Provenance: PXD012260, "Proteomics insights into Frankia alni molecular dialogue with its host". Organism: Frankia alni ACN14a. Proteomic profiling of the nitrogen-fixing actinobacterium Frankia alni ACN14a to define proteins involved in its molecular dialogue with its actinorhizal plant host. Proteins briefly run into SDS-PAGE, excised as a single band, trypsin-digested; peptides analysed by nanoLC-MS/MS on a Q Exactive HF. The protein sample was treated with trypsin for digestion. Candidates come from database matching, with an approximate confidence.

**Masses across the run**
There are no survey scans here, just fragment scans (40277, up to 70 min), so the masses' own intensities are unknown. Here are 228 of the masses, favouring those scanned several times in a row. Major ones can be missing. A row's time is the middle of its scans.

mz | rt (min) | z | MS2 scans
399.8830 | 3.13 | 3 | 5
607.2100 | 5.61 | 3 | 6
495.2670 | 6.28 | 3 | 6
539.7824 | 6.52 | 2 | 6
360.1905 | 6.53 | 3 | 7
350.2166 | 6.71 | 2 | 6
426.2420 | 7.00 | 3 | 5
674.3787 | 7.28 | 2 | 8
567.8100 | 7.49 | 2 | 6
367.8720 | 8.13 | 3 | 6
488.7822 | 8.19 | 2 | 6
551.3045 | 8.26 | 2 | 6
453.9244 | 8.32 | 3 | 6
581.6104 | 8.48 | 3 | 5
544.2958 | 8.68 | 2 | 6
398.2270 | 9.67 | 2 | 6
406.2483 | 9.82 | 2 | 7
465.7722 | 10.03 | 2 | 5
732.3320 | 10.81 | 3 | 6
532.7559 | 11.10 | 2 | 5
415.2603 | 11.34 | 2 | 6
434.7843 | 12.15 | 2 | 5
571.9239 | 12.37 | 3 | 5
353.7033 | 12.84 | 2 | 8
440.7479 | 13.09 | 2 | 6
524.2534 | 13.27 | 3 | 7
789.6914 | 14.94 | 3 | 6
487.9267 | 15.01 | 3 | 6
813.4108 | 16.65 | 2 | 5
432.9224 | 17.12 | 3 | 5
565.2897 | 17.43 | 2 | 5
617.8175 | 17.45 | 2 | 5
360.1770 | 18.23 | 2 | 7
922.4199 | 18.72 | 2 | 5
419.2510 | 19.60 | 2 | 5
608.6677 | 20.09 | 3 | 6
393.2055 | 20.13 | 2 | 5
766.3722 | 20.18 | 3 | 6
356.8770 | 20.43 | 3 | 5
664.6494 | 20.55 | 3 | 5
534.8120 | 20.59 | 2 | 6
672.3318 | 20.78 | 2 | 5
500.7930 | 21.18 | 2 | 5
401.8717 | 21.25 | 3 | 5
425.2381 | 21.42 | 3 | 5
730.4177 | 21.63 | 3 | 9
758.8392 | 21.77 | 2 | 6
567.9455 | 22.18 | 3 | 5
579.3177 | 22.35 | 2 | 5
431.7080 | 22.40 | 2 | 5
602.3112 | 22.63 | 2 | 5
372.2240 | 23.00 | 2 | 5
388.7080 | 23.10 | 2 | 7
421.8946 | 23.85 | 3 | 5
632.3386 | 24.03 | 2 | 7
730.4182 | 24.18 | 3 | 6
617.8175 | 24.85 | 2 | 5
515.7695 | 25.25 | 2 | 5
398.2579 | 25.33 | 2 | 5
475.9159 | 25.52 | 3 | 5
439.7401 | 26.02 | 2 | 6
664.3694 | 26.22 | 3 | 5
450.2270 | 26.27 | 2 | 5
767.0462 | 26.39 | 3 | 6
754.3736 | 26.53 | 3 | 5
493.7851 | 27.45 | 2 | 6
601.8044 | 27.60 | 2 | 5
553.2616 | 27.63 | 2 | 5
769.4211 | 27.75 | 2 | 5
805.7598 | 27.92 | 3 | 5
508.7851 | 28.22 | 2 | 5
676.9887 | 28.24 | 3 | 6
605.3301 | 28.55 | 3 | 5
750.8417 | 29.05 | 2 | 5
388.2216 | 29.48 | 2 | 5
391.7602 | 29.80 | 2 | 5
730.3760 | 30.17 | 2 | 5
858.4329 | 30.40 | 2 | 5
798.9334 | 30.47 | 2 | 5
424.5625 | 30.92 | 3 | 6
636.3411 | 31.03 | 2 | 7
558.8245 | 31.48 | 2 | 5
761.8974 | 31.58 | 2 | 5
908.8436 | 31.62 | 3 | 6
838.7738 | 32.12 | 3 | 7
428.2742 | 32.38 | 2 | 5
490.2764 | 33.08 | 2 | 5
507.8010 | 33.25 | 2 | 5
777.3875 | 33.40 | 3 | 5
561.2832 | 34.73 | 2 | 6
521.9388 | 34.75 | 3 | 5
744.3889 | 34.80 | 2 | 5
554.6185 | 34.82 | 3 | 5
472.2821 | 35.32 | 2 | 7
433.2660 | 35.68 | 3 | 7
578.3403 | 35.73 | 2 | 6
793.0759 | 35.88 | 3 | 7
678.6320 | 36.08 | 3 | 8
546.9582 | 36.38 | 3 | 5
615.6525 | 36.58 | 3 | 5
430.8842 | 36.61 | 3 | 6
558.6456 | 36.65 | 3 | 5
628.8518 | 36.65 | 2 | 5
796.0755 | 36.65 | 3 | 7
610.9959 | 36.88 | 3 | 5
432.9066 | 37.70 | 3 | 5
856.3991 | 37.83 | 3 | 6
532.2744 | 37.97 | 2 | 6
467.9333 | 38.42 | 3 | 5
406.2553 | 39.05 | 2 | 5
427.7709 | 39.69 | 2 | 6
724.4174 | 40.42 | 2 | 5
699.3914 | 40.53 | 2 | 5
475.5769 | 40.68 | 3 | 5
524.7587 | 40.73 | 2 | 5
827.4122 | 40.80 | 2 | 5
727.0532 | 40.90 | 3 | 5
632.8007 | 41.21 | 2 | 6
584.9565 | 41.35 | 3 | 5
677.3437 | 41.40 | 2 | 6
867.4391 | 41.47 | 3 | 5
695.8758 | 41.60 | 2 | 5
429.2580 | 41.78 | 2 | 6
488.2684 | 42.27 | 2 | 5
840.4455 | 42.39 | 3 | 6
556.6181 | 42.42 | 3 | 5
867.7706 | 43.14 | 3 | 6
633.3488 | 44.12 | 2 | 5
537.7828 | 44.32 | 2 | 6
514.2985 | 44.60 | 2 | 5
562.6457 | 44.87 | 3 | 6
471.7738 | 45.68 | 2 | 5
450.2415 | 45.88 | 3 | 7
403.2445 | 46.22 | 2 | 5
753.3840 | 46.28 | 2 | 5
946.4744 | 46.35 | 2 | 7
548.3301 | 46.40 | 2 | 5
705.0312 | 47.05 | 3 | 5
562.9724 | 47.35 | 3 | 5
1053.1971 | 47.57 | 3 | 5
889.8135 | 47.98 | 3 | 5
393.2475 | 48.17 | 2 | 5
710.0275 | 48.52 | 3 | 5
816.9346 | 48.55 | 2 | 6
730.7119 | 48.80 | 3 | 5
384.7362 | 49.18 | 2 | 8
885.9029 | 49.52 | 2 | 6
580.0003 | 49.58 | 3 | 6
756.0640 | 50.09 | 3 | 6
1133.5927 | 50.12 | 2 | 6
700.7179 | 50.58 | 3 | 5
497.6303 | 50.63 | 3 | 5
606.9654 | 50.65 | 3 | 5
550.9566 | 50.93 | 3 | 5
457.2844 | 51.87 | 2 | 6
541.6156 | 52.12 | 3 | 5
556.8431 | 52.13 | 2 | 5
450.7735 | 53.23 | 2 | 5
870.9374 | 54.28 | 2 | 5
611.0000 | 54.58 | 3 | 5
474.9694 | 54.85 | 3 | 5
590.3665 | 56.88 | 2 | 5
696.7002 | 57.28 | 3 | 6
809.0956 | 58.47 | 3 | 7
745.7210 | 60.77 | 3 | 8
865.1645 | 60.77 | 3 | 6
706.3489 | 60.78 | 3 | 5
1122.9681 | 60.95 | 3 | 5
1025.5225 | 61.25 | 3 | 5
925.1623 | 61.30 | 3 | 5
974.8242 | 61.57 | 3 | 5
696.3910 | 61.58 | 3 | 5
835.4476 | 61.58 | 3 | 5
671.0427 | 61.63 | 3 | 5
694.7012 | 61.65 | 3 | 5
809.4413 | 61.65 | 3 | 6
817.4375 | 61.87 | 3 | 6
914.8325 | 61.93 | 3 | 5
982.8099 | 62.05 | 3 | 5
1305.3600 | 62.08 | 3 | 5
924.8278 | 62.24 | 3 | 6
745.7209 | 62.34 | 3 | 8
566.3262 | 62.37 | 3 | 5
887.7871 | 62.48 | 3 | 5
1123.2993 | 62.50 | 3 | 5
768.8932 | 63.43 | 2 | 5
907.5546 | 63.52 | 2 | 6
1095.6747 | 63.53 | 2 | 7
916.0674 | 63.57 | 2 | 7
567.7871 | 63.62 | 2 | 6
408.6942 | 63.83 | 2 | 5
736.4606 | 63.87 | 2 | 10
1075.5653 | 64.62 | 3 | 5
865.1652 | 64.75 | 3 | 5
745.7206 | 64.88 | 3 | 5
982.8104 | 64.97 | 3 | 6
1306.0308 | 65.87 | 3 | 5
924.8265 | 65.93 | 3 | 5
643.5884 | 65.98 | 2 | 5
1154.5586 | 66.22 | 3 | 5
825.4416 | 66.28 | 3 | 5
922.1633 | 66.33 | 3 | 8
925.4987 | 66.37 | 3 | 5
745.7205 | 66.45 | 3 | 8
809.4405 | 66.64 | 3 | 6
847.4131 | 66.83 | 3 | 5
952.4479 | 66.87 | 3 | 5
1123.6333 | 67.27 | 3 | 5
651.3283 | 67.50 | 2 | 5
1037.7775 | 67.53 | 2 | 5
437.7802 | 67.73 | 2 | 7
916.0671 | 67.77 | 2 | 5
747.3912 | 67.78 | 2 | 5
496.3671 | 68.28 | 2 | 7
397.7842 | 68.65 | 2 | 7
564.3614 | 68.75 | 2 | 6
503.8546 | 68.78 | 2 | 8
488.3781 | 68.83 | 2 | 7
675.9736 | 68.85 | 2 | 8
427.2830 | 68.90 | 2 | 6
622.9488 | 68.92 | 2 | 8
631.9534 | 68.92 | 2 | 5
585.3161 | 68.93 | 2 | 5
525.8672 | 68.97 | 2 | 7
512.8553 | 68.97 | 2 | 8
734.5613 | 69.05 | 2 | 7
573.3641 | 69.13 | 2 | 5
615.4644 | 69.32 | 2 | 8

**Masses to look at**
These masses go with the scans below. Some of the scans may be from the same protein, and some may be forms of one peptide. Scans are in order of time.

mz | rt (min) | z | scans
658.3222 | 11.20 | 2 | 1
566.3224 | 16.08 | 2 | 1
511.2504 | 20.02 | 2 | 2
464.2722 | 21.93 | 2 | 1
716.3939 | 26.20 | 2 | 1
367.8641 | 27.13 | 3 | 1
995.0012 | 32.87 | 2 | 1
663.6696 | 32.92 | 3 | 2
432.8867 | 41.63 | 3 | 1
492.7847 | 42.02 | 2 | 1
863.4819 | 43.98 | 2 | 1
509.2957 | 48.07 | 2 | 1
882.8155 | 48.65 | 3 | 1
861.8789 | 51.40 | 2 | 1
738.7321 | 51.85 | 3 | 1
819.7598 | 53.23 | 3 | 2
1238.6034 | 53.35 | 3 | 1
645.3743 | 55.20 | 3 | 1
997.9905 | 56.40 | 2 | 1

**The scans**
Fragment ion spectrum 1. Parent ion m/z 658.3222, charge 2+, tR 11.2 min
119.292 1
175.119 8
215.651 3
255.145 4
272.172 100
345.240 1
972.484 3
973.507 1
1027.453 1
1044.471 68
Peak identities: 175.119 y1 +R | 272.172 y2 +P | 1044.471 b11 | 255.145 y2-NH3 | 1027.453 b11-NH3
Ranked matches:
1) GGLSAGRNESDPR (confidence 60%)
From: Thioesterase domain-containing protein (FRAAL4615, Q0RGX9), if the peptide is right

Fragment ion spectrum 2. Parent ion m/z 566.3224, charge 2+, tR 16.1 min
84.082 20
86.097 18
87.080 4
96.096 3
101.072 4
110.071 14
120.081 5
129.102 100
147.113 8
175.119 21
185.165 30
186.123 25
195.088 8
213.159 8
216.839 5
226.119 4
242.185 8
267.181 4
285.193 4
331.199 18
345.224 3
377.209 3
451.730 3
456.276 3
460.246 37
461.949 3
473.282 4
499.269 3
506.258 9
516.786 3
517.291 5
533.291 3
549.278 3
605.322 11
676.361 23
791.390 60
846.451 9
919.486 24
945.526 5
Peak identities: 175.119 y1 +R | 377.209 y3 +TT | 506.258 y4 +E | 605.322 y5 +V | 676.361 y6 +A | 791.390 y7 +D | 919.486 y8 +K | 460.246 y8++ | 516.786 y9++ +L | 213.159 b2 +VL | 456.276 b4 +KD | 451.730 y8-NH3++ | 185.165 a2 | 242.185 int(LK) | 84.082 imm(K-NH3) | 86.097 imm(L/I)
Ranked matches:
1) VLKDAVETTR (confidence 99%)
From: Isoprenyl transferase (uppS, Q0RJV3)

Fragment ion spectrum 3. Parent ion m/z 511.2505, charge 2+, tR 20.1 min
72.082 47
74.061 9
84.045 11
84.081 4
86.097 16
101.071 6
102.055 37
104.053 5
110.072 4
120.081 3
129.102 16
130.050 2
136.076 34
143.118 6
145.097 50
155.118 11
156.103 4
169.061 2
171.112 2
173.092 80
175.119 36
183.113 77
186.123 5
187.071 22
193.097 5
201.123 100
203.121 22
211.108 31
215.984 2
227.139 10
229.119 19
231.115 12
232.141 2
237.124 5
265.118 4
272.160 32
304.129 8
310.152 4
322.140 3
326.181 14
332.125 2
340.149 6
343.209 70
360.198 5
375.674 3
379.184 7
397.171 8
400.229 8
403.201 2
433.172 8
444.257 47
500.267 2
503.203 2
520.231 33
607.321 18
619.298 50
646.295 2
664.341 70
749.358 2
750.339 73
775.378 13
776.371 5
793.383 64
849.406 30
Peak identities: 175.119 y1 +R | 343.209 y3 +PA | 444.257 y4 +T | 607.321 y5 +Y | 664.341 y6 +G | 793.383 y7 +E | 229.119 b2 +EV | 326.181 y3-NH3 | 775.378 y7-H2O | 211.108 b2-H2O | 340.149 b3-H2O | 397.171 b4-H2O | 102.055 a1 | 201.123 a2 | 169.061 int(EG-H2O) | 187.071 int(EG) | 237.124 int(YT-CO) | 265.118 int(YT) | 304.129 int(GYT-H2O) | 322.140 int(GYT) | 72.082 imm(V) | 74.061 imm(T) | 84.045 imm(E-H2O) | 136.076 imm(Y)
Ranked matches:
1) EVEGYTPAR (confidence 99%)
From: Branched-chain amino acid aminotransferase (FRAAL4661, Q0RGT3)

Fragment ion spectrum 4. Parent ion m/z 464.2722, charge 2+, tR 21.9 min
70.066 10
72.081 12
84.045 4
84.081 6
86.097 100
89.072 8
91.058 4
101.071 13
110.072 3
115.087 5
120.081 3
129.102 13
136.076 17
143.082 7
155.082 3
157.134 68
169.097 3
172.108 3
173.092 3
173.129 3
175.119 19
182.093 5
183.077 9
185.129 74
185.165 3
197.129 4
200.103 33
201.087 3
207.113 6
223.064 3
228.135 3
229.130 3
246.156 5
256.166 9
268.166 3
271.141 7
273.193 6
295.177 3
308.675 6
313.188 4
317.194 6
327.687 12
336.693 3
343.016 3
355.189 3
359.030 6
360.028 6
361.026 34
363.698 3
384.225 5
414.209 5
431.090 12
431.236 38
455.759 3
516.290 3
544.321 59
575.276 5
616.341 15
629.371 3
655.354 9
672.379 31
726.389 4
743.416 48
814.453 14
Peak identities: 175.119 y1 +R | 246.156 y2 +A | 317.194 y3 +A | 431.236 y4 +N | 544.321 y5 +I | 672.379 y6 +Q | 336.693 y6++ | 743.416 y7 +A | 814.453 y8 +A | 185.129 b2 +LA | 256.166 b3 +A | 384.225 b4 +Q | 229.130 y2-NH3 | 414.209 y4-NH3 | 655.354 y6-NH3 | 726.389 y7-NH3 | 363.698 y7-NH3++ | 157.134 a2 | 455.759 precursor-NH3++ | 115.087 int(AA-CO) | 143.082 int(AA) | 172.108 int(AQ-CO) | 200.103 int(AQ) | 228.135 int(IN) | 271.141 int(AAQ) | 313.188 int(AQI) | 84.045 imm(Q-NH3) | 86.097 imm(L/I) | 101.071 imm(Q)
Ranked matches:
1) LAAQINAAR (confidence 99%)
From: Thioesterase domain-containing protein (FRAAL4615, Q0RGX9)

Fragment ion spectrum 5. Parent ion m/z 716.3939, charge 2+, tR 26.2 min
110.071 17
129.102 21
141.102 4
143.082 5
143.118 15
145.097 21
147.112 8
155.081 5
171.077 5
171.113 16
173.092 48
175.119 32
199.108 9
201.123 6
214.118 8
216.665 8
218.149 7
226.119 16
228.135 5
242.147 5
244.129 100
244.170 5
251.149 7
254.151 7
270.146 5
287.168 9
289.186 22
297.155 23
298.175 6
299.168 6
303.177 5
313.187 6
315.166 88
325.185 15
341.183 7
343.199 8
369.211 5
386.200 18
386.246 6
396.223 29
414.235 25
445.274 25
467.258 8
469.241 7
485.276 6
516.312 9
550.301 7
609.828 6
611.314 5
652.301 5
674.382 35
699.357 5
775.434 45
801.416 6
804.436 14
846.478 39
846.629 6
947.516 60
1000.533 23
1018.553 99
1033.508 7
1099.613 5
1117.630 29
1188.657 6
Peak identities: 147.112 y1 +K | 218.149 y2 +A | 289.186 y3 +A | 445.274 y5 +GV | 516.312 y6 +A | 674.382 y8 +GT | 775.434 y9 +T | 846.478 y10 +A | 947.516 y11 +T | 1018.553 y12 +A | 1117.630 y13 +V | 1188.657 y14 +A | 173.092 b2 +TA | 244.129 b3 +A | 315.166 b4 +A | 414.235 b5 +V | 485.276 b6 +A | 129.102 y1-H2O | 201.123 y2-NH3 | 1000.533 y12-H2O | 1099.613 y13-H2O | 550.301 y13-H2O++ | 155.081 b2-H2O | 226.119 b3-H2O | 297.155 b4-H2O | 396.223 b5-H2O | 467.258 b6-H2O | 145.097 a2 | 143.082 int(AA) | 143.118 int(AV-CO) | 171.113 int(AV) | 214.118 int(AAA) | 228.135 int(AGV) | 313.187 int(AAAV) | 343.199 int(AVAT)
Ranked matches:
1) TAAAVATATGTAGVAAK (confidence 99%)
From: Phytoene synthase (FRAAL1428, Q0RQT7)

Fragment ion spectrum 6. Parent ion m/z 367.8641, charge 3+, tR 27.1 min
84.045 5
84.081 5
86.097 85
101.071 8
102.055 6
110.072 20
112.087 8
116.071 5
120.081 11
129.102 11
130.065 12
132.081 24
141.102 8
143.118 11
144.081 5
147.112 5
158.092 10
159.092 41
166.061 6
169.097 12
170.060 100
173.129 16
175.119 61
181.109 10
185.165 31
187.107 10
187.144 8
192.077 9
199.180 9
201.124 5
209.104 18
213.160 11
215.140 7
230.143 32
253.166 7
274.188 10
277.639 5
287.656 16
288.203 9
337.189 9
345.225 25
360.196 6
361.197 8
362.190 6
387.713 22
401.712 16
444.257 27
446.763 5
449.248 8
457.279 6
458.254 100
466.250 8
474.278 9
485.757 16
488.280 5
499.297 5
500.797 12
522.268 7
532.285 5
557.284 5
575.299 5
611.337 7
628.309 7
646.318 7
Peak identities: 175.119 y1 +R | 288.203 y2 +L | 345.225 y3 +G | 646.318 y6 +DGE | 401.712 y7++ +R | 458.254 y8++ +L | 158.092 y1-NH3 | 449.248 y8-H2O++ | 277.639 b4-NH3++ | 362.190 precursor-NH3+++ | 84.045 imm(E-H2O) | 86.097 imm(L/I) | 102.055 imm(E) | 112.087 imm(R-NH3) | 159.092 imm(W)
Ranked matches:
1) WLRDGEGLR (confidence 99%)
From: Branched-chain amino acid aminotransferase (FRAAL4661, Q0RGT3)

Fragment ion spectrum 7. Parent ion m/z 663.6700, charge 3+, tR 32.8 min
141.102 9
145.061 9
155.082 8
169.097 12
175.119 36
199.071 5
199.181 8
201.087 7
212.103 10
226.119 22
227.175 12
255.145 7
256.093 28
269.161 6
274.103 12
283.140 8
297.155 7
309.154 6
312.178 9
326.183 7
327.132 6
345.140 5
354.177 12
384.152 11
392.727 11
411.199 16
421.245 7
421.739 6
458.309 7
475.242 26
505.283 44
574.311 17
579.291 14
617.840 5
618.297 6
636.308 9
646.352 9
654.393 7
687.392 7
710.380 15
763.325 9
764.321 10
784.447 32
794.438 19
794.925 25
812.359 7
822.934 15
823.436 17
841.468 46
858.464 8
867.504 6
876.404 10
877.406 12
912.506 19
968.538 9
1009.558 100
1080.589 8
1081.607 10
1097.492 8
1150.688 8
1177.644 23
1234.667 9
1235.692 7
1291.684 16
Peak identities: 175.119 y1 +R | 312.178 y2 +H | 475.242 y3 +Y | 574.311 y4 +V | 687.392 y5 +L | 784.447 y6 +P | 392.727 y6++ | 841.468 y7 +G | 912.506 y8 +A | 1009.558 y9 +P | 505.283 y9++ | 1080.589 y10 +A | 1177.644 y11 +P | 1234.667 y12 +G | 617.840 y12++ | 1291.684 y13 +G | 646.352 y13++ | 710.380 y15++ +GA | 822.934 y18++ +GPA | 858.464 y19++ +A | 145.061 b2 +GS | 274.103 b3 +E | 345.140 b4 +A | 812.359 b11 | 256.093 b3-H2O | 327.132 b4-H2O | 384.152 b5-H2O | 141.102 int(PA-CO) | 155.082 int(GP) | 169.097 int(PA) | 201.087 int(EA) | 212.103 int(GGP) | 226.119 int(AGP) | 283.140 int(GPAG) | 297.155 int(AGPA) | 354.177 int(PAGAG) | 411.199 int(PAGAGG) | 823.436 y18++ M+1
Ranked matches:
1) GSEAGPAGAGGPAPAGPLVYHR (confidence 99%)
From: Branched-chain amino acid aminotransferase (FRAAL4661, Q0RGT3)

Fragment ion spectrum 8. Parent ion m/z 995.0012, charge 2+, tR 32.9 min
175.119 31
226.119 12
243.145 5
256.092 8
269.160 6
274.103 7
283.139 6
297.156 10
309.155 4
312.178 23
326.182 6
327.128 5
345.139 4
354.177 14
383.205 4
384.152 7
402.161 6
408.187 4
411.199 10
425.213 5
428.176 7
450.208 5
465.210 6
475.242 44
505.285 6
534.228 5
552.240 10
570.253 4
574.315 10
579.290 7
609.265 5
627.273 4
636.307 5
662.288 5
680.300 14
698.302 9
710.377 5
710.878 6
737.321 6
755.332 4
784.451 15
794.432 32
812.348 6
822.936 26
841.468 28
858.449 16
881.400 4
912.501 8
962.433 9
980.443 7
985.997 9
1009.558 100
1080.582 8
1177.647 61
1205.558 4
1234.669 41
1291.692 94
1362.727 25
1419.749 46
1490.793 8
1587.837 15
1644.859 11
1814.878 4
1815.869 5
Same neutral mass as scan 7, at another charge and at about the same time. Recurring here: that scan's y8, y9, y11, y12, y13, y15++, y18++ and y19++.
Peak identities: 175.119 y1 +R | 312.178 y2 +H | 475.242 y3 +Y | 574.315 y4 +V | 784.451 y6 +PL | 841.468 y7 +G | 912.501 y8 +A | 1009.558 y9 +P | 1177.647 y11 +PA | 1234.669 y12 +G | 1291.692 y13 +G | 1362.727 y14 +A | 1419.749 y15 +G | 710.377 y15++ | 1490.793 y16 +A | 1587.837 y17 +P | 1644.859 y18 +G | 822.936 y18++ | 858.449 y19++ +A | 274.103 b3 +GSE | 345.139 b4 +A | 402.161 b5 +G | 570.253 b7 +PA | 627.273 b8 +G | 698.302 b9 +A | 755.332 b10 +G | 812.348 b11 +G | 980.443 b13 +PA | 1205.558 b16 +PAG | 1814.878 b21 | 256.092 b3-H2O | 327.128 b4-H2O | 384.152 b5-H2O | 552.240 b7-H2O | 609.265 b8-H2O | 680.300 b9-H2O | 737.321 b10-H2O | 962.433 b13-H2O | 985.997 precursor-H2O++ | 226.119 int(AGP) | 283.139 int(GPAG) | 297.156 int(AGPA) | 354.177 int(PAGAG) | 411.199 int(PAGAGG) | 710.878 y15++ M+1 | 1815.869 b21 M+1
Ranked matches:
1) GSEAGPAGAGGPAPAGPLVYHR (confidence 99%)
From: Branched-chain amino acid aminotransferase (FRAAL4661, Q0RGT3)

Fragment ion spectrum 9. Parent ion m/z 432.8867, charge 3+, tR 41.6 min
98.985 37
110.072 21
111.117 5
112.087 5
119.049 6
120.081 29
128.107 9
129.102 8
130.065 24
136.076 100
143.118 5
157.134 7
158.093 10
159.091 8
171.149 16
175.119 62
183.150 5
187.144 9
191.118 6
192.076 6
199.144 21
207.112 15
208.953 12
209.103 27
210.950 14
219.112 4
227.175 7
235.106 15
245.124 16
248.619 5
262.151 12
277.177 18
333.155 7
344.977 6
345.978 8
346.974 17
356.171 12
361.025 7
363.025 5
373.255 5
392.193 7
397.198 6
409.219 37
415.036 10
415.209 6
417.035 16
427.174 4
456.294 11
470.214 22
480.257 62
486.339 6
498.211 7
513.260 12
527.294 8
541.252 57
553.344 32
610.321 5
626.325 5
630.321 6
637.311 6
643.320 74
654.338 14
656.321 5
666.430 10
Peak identities: 175.119 y1 +R | 262.151 y2 +S | 409.219 y3 +F | 480.257 y4 +A | 643.320 y5 +Y | 209.103 b2 +AH | 356.171 b3 +F | 470.214 b4 +N | 541.252 b5 +A | 654.338 b6 +L | 158.093 y1-NH3 | 245.124 y2-NH3 | 392.193 y3-NH3 | 637.311 b6-NH3 | 513.260 a5 | 191.118 int(AF-CO) | 207.112 int(YA-CO) | 219.112 int(AF) | 235.106 int(YA) | 333.155 int(FNA) | 110.072 imm(H) | 112.087 imm(R-NH3) | 120.081 imm(F) | 136.076 imm(Y)
Ranked matches:
1) AHFNALYAFSR (confidence 99%)
From: Phytoene synthase (FRAAL1428, Q0RQT7)

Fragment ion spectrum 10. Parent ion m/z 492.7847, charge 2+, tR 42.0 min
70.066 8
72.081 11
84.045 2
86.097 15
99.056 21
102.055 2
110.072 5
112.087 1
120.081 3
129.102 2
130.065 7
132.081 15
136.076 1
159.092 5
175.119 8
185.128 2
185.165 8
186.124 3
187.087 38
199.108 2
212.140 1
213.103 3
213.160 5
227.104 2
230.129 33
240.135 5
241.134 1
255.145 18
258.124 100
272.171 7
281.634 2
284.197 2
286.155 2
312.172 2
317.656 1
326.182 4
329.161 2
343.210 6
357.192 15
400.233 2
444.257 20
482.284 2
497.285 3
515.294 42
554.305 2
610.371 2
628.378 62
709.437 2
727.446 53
Peak identities: 175.119 y1 +R | 272.171 y2 +P | 343.210 y3 +A | 444.257 y4 +T | 515.294 y5 +A | 628.378 y6 +L | 727.446 y7 +V | 258.124 b2 +AW | 357.192 b3 +V | 255.145 y2-NH3 | 326.182 y3-NH3 | 497.285 y5-H2O | 610.371 y6-H2O | 709.437 y7-H2O | 230.129 a2 | 185.128 int(LA) | 185.165 int(VL-CO) | 213.160 int(VL) | 284.197 int(VLA) | 286.155 int(WV) | 70.066 imm(P) | 72.081 imm(V) | 86.097 imm(L/I) | 112.087 imm(R-NH3) | 159.092 imm(W)
Ranked matches:
1) AWVLATAPR (confidence 99%)
From: Branched-chain amino acid aminotransferase (FRAAL4661, Q0RGT3)

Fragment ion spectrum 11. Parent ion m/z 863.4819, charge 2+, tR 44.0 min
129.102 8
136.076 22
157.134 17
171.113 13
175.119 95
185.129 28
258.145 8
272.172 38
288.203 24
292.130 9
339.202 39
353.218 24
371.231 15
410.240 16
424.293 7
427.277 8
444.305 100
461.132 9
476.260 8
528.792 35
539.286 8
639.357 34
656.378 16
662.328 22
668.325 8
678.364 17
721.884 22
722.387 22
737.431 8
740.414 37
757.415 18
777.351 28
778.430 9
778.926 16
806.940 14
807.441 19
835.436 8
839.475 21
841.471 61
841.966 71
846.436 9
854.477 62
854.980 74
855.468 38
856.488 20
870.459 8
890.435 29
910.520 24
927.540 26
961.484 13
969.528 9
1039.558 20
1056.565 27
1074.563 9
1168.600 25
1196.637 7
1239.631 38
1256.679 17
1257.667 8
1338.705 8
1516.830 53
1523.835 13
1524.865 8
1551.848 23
Peak identities: 175.119 y1 +R | 288.203 y2 +I | 444.305 y3 +R | 656.378 y5 +PD | 856.488 y7 +VT | 927.540 y8 +A | 1056.565 y9 +E | 528.792 y9++ | 1256.679 y11 +AE | 678.364 y12++ +V | 721.884 y13++ +S | 778.430 y14++ +L | 806.940 y15++ +G | 171.113 b2 +LG | 371.231 b4 +LS | 870.459 b9 | 969.528 b10 +V | 1551.848 b15 | 427.277 y3-NH3 | 639.357 y5-NH3 | 740.414 y6-NH3 | 839.475 y7-NH3 | 910.520 y8-NH3 | 1039.558 y9-NH3 | 1168.600 y10-NH3 | 1239.631 y11-NH3 | 1338.705 y12-NH3 | 353.218 b4-H2O | 1523.835 a15 | 854.477 precursor-H2O++ | 854.980 precursor-NH3++ | 258.145 int(GLS) | 722.387 y13++ M+1 | 778.926 y14++ M+1 | 807.441 y15++ M+1
Ranked matches:
1) LGLSVAEEAVTPDRIR (confidence 99%)
From: Branched-chain amino acid aminotransferase (FRAAL4661, Q0RGT3)

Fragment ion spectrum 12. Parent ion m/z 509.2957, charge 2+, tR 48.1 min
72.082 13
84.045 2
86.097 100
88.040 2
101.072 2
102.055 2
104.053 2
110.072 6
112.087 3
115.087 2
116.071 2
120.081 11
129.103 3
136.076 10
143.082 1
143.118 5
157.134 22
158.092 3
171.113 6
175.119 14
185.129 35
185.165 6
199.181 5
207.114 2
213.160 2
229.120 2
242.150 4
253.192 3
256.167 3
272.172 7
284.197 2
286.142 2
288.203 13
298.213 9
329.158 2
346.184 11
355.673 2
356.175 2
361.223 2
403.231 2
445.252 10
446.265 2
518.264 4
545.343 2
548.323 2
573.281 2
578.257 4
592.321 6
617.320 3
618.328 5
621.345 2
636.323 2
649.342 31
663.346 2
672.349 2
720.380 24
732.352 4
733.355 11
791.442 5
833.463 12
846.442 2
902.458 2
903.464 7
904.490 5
Peak identities: 175.119 y1 +R | 346.184 y4 +GGG | 445.252 y5 +V | 592.321 y6 +F | 649.342 y7 +G | 720.380 y8 +A | 833.463 y9 +L | 185.129 b2 +LA | 298.213 b3 +L | 158.092 y1-NH3 | 329.158 y4-NH3 | 157.134 a2 | 242.150 int(LAG) | 256.167 int(ALA) | 72.082 imm(V) | 86.097 imm(L/I) | 112.087 imm(R-NH3) | 120.081 imm(F)
Ranked matches:
1) LALAGFVGGGR (confidence 99%)
From: Phytoene synthase (FRAAL1428, Q0RQT7)
Likely co-fragmented peptide: LGIDVDDLR [z=2] - 171.113 b2 | 284.197 b3 | 288.203 y2 | 403.231 y3 | 732.352 y6 | 902.458 y8

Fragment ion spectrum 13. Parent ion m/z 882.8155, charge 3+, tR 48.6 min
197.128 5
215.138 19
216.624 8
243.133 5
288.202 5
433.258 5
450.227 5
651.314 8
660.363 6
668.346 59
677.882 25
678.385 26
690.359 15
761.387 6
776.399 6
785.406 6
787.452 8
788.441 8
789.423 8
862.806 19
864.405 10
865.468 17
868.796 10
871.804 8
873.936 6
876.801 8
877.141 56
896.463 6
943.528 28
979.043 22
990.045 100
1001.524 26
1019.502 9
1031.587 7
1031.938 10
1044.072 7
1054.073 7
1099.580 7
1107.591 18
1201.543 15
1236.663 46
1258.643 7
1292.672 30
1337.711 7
Peak identities: 668.346 y5 | 896.463 y7 +LD | 1292.672 y10 +PWL | 943.528 y16++ | 979.043 y17++ +A | 1107.591 y19++ +QE | 433.258 b3 +LYR | 690.359 b5 +QE | 761.387 b6 +A | 677.882 b12++ | 990.045 b17++ | 1054.073 b18++ +Q | 1236.663 b21++ +HLD | 651.314 y5-NH3 | 1258.643 y21-NH3++ | 876.801 precursor-H2O+++ | 877.141 precursor-NH3+++ | 678.385 b12++ M+1
Ranked matches:
1) LYRQEAPGLGLRPWLLDQHLDR (confidence 90%)
From: Branched-chain amino acid aminotransferase (FRAAL4661, Q0RGT3)

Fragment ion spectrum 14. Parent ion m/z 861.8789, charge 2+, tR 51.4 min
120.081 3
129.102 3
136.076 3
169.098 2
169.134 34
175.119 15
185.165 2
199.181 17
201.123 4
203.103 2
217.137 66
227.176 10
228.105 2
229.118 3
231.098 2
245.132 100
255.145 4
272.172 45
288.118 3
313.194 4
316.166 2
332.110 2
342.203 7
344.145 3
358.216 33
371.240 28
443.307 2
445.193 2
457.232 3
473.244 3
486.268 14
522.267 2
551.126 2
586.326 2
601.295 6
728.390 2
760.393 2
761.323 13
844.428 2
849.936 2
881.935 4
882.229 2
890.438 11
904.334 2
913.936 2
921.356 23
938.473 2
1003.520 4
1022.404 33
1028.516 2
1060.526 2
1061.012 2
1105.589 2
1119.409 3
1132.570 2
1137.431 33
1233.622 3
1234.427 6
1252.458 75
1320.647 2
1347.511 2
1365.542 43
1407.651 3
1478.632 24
Peak identities: 175.119 y1 +R | 272.172 y2 +P | 371.240 y3 +V | 486.268 y4 +D | 601.295 y5 +D | 761.323 y6 +C(+57.02) | 921.356 y7 +C(+57.02) | 1022.404 y8 +T | 1137.431 y9 +D | 1252.458 y10 +D | 1365.542 y11 +L | 1478.632 y12 +L | 245.132 b2 +LM | 358.216 b3 +L | 586.326 b5 +LD | 255.145 y2-NH3 | 904.334 y7-NH3 | 217.137 a2 | 199.181 int(LL-CO) | 201.123 int(LD-CO) | 227.176 int(LL) | 229.118 int(LD) | 332.110 int(DDT) | 342.203 int(LLD) | 344.145 int(LDD) | 445.193 int(LDDT) | 457.232 int(LLDD) | 473.244 int(MLLD) | 551.126 int(C(+57.02)C(+57.02)DD)
Ranked matches:
1) LMLLDDTC(+57.02)C(+57.02)DDVPR (confidence 99%)
From: Branched-chain amino acid aminotransferase (FRAAL4661, Q0RGT3)

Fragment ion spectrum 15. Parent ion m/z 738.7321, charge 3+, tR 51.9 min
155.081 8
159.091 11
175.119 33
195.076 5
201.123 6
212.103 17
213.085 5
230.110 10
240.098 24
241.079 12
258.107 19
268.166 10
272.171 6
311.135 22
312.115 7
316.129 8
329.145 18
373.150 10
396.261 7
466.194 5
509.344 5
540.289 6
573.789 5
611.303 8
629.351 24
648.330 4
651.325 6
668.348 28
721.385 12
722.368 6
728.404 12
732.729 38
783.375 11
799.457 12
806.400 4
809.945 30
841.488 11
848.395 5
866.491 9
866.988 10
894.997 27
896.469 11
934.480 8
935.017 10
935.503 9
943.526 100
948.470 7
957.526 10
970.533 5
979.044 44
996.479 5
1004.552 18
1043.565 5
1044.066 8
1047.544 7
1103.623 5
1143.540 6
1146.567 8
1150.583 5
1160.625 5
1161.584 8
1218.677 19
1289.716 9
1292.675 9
Compared with scan 13, the neutral mass is about 432.25 Da lighter. Shared peaks include that scan's y5, y10, y16++ and y17++. Moved by the same mass: that scan's b5 to 258.107 (b2 here), b6 to 329.145 (b3 here).
Peak identities: 175.119 y1 +R | 540.289 y4 +HLD | 668.348 y5 +Q | 783.375 y6 +D | 1292.675 y10 | 809.945 y13++ +GLR | 866.491 y14++ +L | 894.997 y15++ +G | 943.526 y16++ +P | 629.351 y16+++ | 979.044 y17++ +A | 1043.565 y18++ +E | 258.107 b2 +QE | 329.145 b3 +A | 651.325 y5-NH3 | 935.017 y16-NH3++ | 970.533 y17-NH3++ | 240.098 b2-H2O | 241.079 b2-NH3 | 311.135 b3-H2O | 466.194 b5-NH3 | 732.729 precursor-H2O+++ | 155.081 int(PG) | 268.166 int(PGL) | 159.091 imm(W) | 866.988 y14++ M+1 | 1044.066 y18++ M+1
Ranked matches:
1) QEAPGLGLRPWLLDQHLDR (confidence 99%)
From: Branched-chain amino acid aminotransferase (FRAAL4661, Q0RGT3)

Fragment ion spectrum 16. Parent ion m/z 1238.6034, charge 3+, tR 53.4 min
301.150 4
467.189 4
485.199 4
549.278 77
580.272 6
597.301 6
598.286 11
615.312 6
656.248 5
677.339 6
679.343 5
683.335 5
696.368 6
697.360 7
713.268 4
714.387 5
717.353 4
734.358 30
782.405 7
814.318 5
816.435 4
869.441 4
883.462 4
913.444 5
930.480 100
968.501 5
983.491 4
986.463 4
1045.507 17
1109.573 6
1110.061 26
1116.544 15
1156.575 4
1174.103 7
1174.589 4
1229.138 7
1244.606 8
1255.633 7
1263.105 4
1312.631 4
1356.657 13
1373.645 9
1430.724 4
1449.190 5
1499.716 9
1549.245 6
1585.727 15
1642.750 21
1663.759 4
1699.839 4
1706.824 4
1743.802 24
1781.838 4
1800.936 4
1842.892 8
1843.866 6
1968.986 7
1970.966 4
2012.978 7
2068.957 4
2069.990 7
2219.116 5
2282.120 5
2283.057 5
Peak identities: 549.278 y5 | 677.339 y6 +Q | 734.358 y7 +G | 930.480 y9 +PV | 1045.507 y10 +D | 1116.544 y11 +A | 1244.606 y12 +Q | 1373.645 y13 +E | 1585.727 y15 +PD | 1642.750 y16 +G | 1743.802 y17 +T | 2012.978 y20 +GLV | 1263.105 y25++ | 1312.631 y26++ +V | 1449.190 y28++ +WS | 1499.716 y29++ +T | 1549.245 y30++ +V | 301.150 b4 | 615.312 b7 +SNL | 714.387 b8 +V | 1430.724 b14 | 1699.839 b17 +GPD | 1968.986 b20 +GLV | 913.444 y9-NH3 | 485.199 b6-NH3 | 597.301 b7-H2O | 598.286 b7-NH3 | 696.368 b8-H2O | 697.360 b8-NH3 | 983.491 b10-H2O | 656.248 int(PDEQAD)
Ranked matches:
1) GTAASNLVTWSVKDGPDGLVTGPDEQADPVGQPGYGR isolated at M+2 (confidence 99%)
From: Branched-chain amino acid aminotransferase (FRAAL4661, Q0RGT3)

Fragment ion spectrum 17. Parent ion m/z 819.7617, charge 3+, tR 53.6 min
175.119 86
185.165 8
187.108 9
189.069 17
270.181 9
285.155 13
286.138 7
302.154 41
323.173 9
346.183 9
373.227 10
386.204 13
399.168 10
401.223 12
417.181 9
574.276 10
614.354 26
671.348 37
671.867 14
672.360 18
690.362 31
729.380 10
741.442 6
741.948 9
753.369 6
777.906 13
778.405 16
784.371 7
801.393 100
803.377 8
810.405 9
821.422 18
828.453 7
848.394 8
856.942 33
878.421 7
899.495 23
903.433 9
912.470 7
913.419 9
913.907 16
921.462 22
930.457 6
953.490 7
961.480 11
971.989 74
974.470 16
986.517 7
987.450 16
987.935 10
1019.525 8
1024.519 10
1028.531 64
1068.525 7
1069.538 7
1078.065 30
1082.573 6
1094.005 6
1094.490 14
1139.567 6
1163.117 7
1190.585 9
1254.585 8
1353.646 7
Peak identities: 175.119 y1 +R | 346.183 y3 +GN | 671.348 y6 +PVE | 903.433 y8 +TM | 974.470 y9 +A | 671.867 y12++ +RLV | 729.380 y13++ +D | 777.906 y14++ +P | 821.422 y15++ +S | 856.942 y16++ +A | 921.462 y17++ +E | 971.989 y18++ +T | 1028.531 y19++ +L | 1078.065 y20++ +V | 1163.117 y22++ +GI | 189.069 b2 +MG | 302.154 b3 +I | 401.223 b4 +V | 784.371 y7-H2O | 1019.525 y19-H2O++ | 373.227 a4 | 270.181 int(GIV) | 286.138 int(VEG) | 778.405 y14++ M+1
Ranked matches:
1) MGIVLTEASPDRLVATMPVEGNR isolated at M+1 (confidence 99%)
From: Thioesterase domain-containing protein (FRAAL4615, Q0RGX9)

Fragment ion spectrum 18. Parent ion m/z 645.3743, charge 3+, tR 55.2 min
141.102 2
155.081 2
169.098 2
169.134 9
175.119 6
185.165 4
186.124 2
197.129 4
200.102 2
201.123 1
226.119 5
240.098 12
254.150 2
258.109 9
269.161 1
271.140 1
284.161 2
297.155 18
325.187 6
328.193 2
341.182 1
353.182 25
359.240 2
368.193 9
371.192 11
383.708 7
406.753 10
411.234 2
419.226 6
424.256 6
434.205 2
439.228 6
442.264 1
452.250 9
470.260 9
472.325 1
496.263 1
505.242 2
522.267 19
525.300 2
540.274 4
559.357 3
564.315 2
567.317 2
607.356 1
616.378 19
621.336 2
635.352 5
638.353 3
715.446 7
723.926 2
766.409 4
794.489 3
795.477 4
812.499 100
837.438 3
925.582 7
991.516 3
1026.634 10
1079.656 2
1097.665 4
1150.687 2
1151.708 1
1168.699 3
Peak identities: 175.119 y1 +R | 359.240 y3 +AL | 472.325 y4 +I | 559.357 y5 +S | 616.378 y6 +G | 715.446 y7 +V | 812.499 y8 +P | 406.753 y8++ | 925.582 y9 +L | 1026.634 y10 +T | 1097.665 y11 +A | 1168.699 y12 +A | 258.109 b2 +EQ | 371.192 b3 +L | 470.260 b4 +V | 567.317 b5 +P | 638.353 b6 +A | 766.409 b7 +Q | 794.489 y8-H2O | 795.477 y8-NH3 | 1079.656 y11-H2O | 1150.687 y12-H2O | 723.926 y15-H2O++ | 240.098 b2-H2O | 353.182 b3-H2O | 452.250 b4-H2O | 991.516 b10-H2O | 442.264 a4 | 141.102 int(PA-CO) | 169.098 int(PA) | 169.134 int(VP-CO) | 197.129 int(VP) | 200.102 int(AQ) | 201.123 int(SI) | 254.150 int(PVG) | 271.140 int(AQA) | 297.155 int(PAQ) | 341.182 int(PVGS) | 368.193 int(PAQA) | 439.228 int(PAQAA) | 525.300 int(PVGSIA) | 540.274 int(PAQAAT)
Ranked matches:
1) EQLVPAQAATLPVGSIALR (confidence 99%)
From: Branched-chain amino acid aminotransferase (FRAAL4661, Q0RGT3)

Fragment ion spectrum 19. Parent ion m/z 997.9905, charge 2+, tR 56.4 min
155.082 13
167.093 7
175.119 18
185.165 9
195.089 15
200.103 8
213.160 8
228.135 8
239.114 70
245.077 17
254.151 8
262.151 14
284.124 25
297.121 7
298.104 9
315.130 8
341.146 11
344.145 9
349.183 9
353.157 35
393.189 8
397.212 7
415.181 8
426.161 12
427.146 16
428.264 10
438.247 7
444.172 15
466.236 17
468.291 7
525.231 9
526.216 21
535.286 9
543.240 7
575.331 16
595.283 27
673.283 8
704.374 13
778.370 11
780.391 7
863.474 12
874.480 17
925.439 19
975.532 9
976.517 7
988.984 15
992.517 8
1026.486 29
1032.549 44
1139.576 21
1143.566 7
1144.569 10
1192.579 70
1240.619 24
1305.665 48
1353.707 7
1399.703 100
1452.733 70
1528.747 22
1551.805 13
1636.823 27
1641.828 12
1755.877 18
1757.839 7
Peak identities: 175.119 y1 +R | 428.264 y4 +GPV | 575.331 y5 +F | 704.374 y6 +E | 874.480 y8 +GI | 975.532 y9 +T | 1032.549 y10 +G | 1192.579 y11 +C(+57.02) | 1305.665 y12 +L | 1452.733 y13 +F | 1551.805 y14 +V | 200.103 b2 +QA | 315.130 b3 +D | 444.172 b4 +E | 543.240 b5 +V | 925.439 y17-NH3++ | 297.121 b3-H2O | 298.104 b3-NH3 | 426.161 b4-H2O | 427.146 b4-NH3 | 525.231 b5-H2O | 526.216 b5-NH3 | 673.283 b6-NH3 | 988.984 precursor-H2O++ | 155.082 int(GP) | 245.077 int(DE) | 254.151 int(GPV) | 344.145 int(DEV) | 415.181 int(ADEV)
Ranked matches:
1) QADEVFLC(+57.02)GTGIEFGPVR (confidence 99%)
From: Branched-chain amino acid aminotransferase (FRAAL4661, Q0RGT3)

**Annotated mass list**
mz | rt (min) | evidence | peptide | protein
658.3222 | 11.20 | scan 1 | GGLSAGRNESDPR (uncertain) | Thioesterase domain-containing protein (Q0RGX9), if the peptide is right
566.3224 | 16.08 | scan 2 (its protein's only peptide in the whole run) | VLKDAVETTR | uppS (rests on one peptide)
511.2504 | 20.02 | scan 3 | EVEGYTPAR | Branched-chain amino acid aminotransferase (Q0RGT3)
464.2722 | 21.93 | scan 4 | LAAQINAAR | Thioesterase domain-containing protein (Q0RGX9)
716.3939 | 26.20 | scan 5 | TAAAVATATGTAGVAAK | Phytoene synthase (Q0RQT7)
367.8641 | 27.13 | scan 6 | WLRDGEGLR | Branched-chain amino acid aminotransferase (Q0RGT3)
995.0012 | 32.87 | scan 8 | GSEAGPAGAGGPAPAGPLVYHR | Branched-chain amino acid aminotransferase (Q0RGT3)
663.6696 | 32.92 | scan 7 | GSEAGPAGAGGPAPAGPLVYHR | Branched-chain amino acid aminotransferase (Q0RGT3)
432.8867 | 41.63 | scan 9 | AHFNALYAFSR | Phytoene synthase (Q0RQT7)
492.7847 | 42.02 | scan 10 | AWVLATAPR | Branched-chain amino acid aminotransferase (Q0RGT3)
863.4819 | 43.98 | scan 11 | LGLSVAEEAVTPDRIR | Branched-chain amino acid aminotransferase (Q0RGT3)
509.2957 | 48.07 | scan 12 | LALAGFVGGGR | Phytoene synthase (Q0RQT7)
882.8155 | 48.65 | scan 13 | LYRQEAPGLGLRPWLLDQHLDR | Branched-chain amino acid aminotransferase (Q0RGT3)
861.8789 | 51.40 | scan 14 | LMLLDDTC(+57.02)C(+57.02)DDVPR | Branched-chain amino acid aminotransferase (Q0RGT3)
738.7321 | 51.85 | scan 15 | QEAPGLGLRPWLLDQHLDR | Branched-chain amino acid aminotransferase (Q0RGT3)
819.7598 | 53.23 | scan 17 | MGIVLTEASPDRLVATMPVEGNR isolated at M+1 | Thioesterase domain-containing protein (Q0RGX9)
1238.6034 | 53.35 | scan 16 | GTAASNLVTWSVKDGPDGLVTGPDEQADPVGQPGYGR isolated at M+2 | Branched-chain amino acid aminotransferase (Q0RGT3)
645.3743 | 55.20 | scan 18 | EQLVPAQAATLPVGSIALR | Branched-chain amino acid aminotransferase (Q0RGT3)
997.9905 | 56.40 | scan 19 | QADEVFLC(+57.02)GTGIEFGPVR | Branched-chain amino acid aminotransferase (Q0RGT3)

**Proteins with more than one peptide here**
- Scans 3, 6, 7, 8, 10, 11, 13, 14, 15, 16, 18 and 19: 11 peptides of Branched-chain amino acid aminotransferase (FRAAL4661, Q0RGT3). These scans cover residues 2-42, 53-74, 81-94, 143-151, 234-285 and 305-341 of its 342 residues.
- Scans 4 and 17: 2 peptides of Thioesterase domain-containing protein (FRAAL4615, Q0RGX9). These scans cover residues 99-107 and 114-136 of its 238 residues. Scan 1 may belong here too.
- Scans 5, 9 and 12: 3 peptides of Phytoene synthase (FRAAL1428, Q0RQT7). These scans cover residues 51-61, 250-260 and 307-323 of its 332 residues.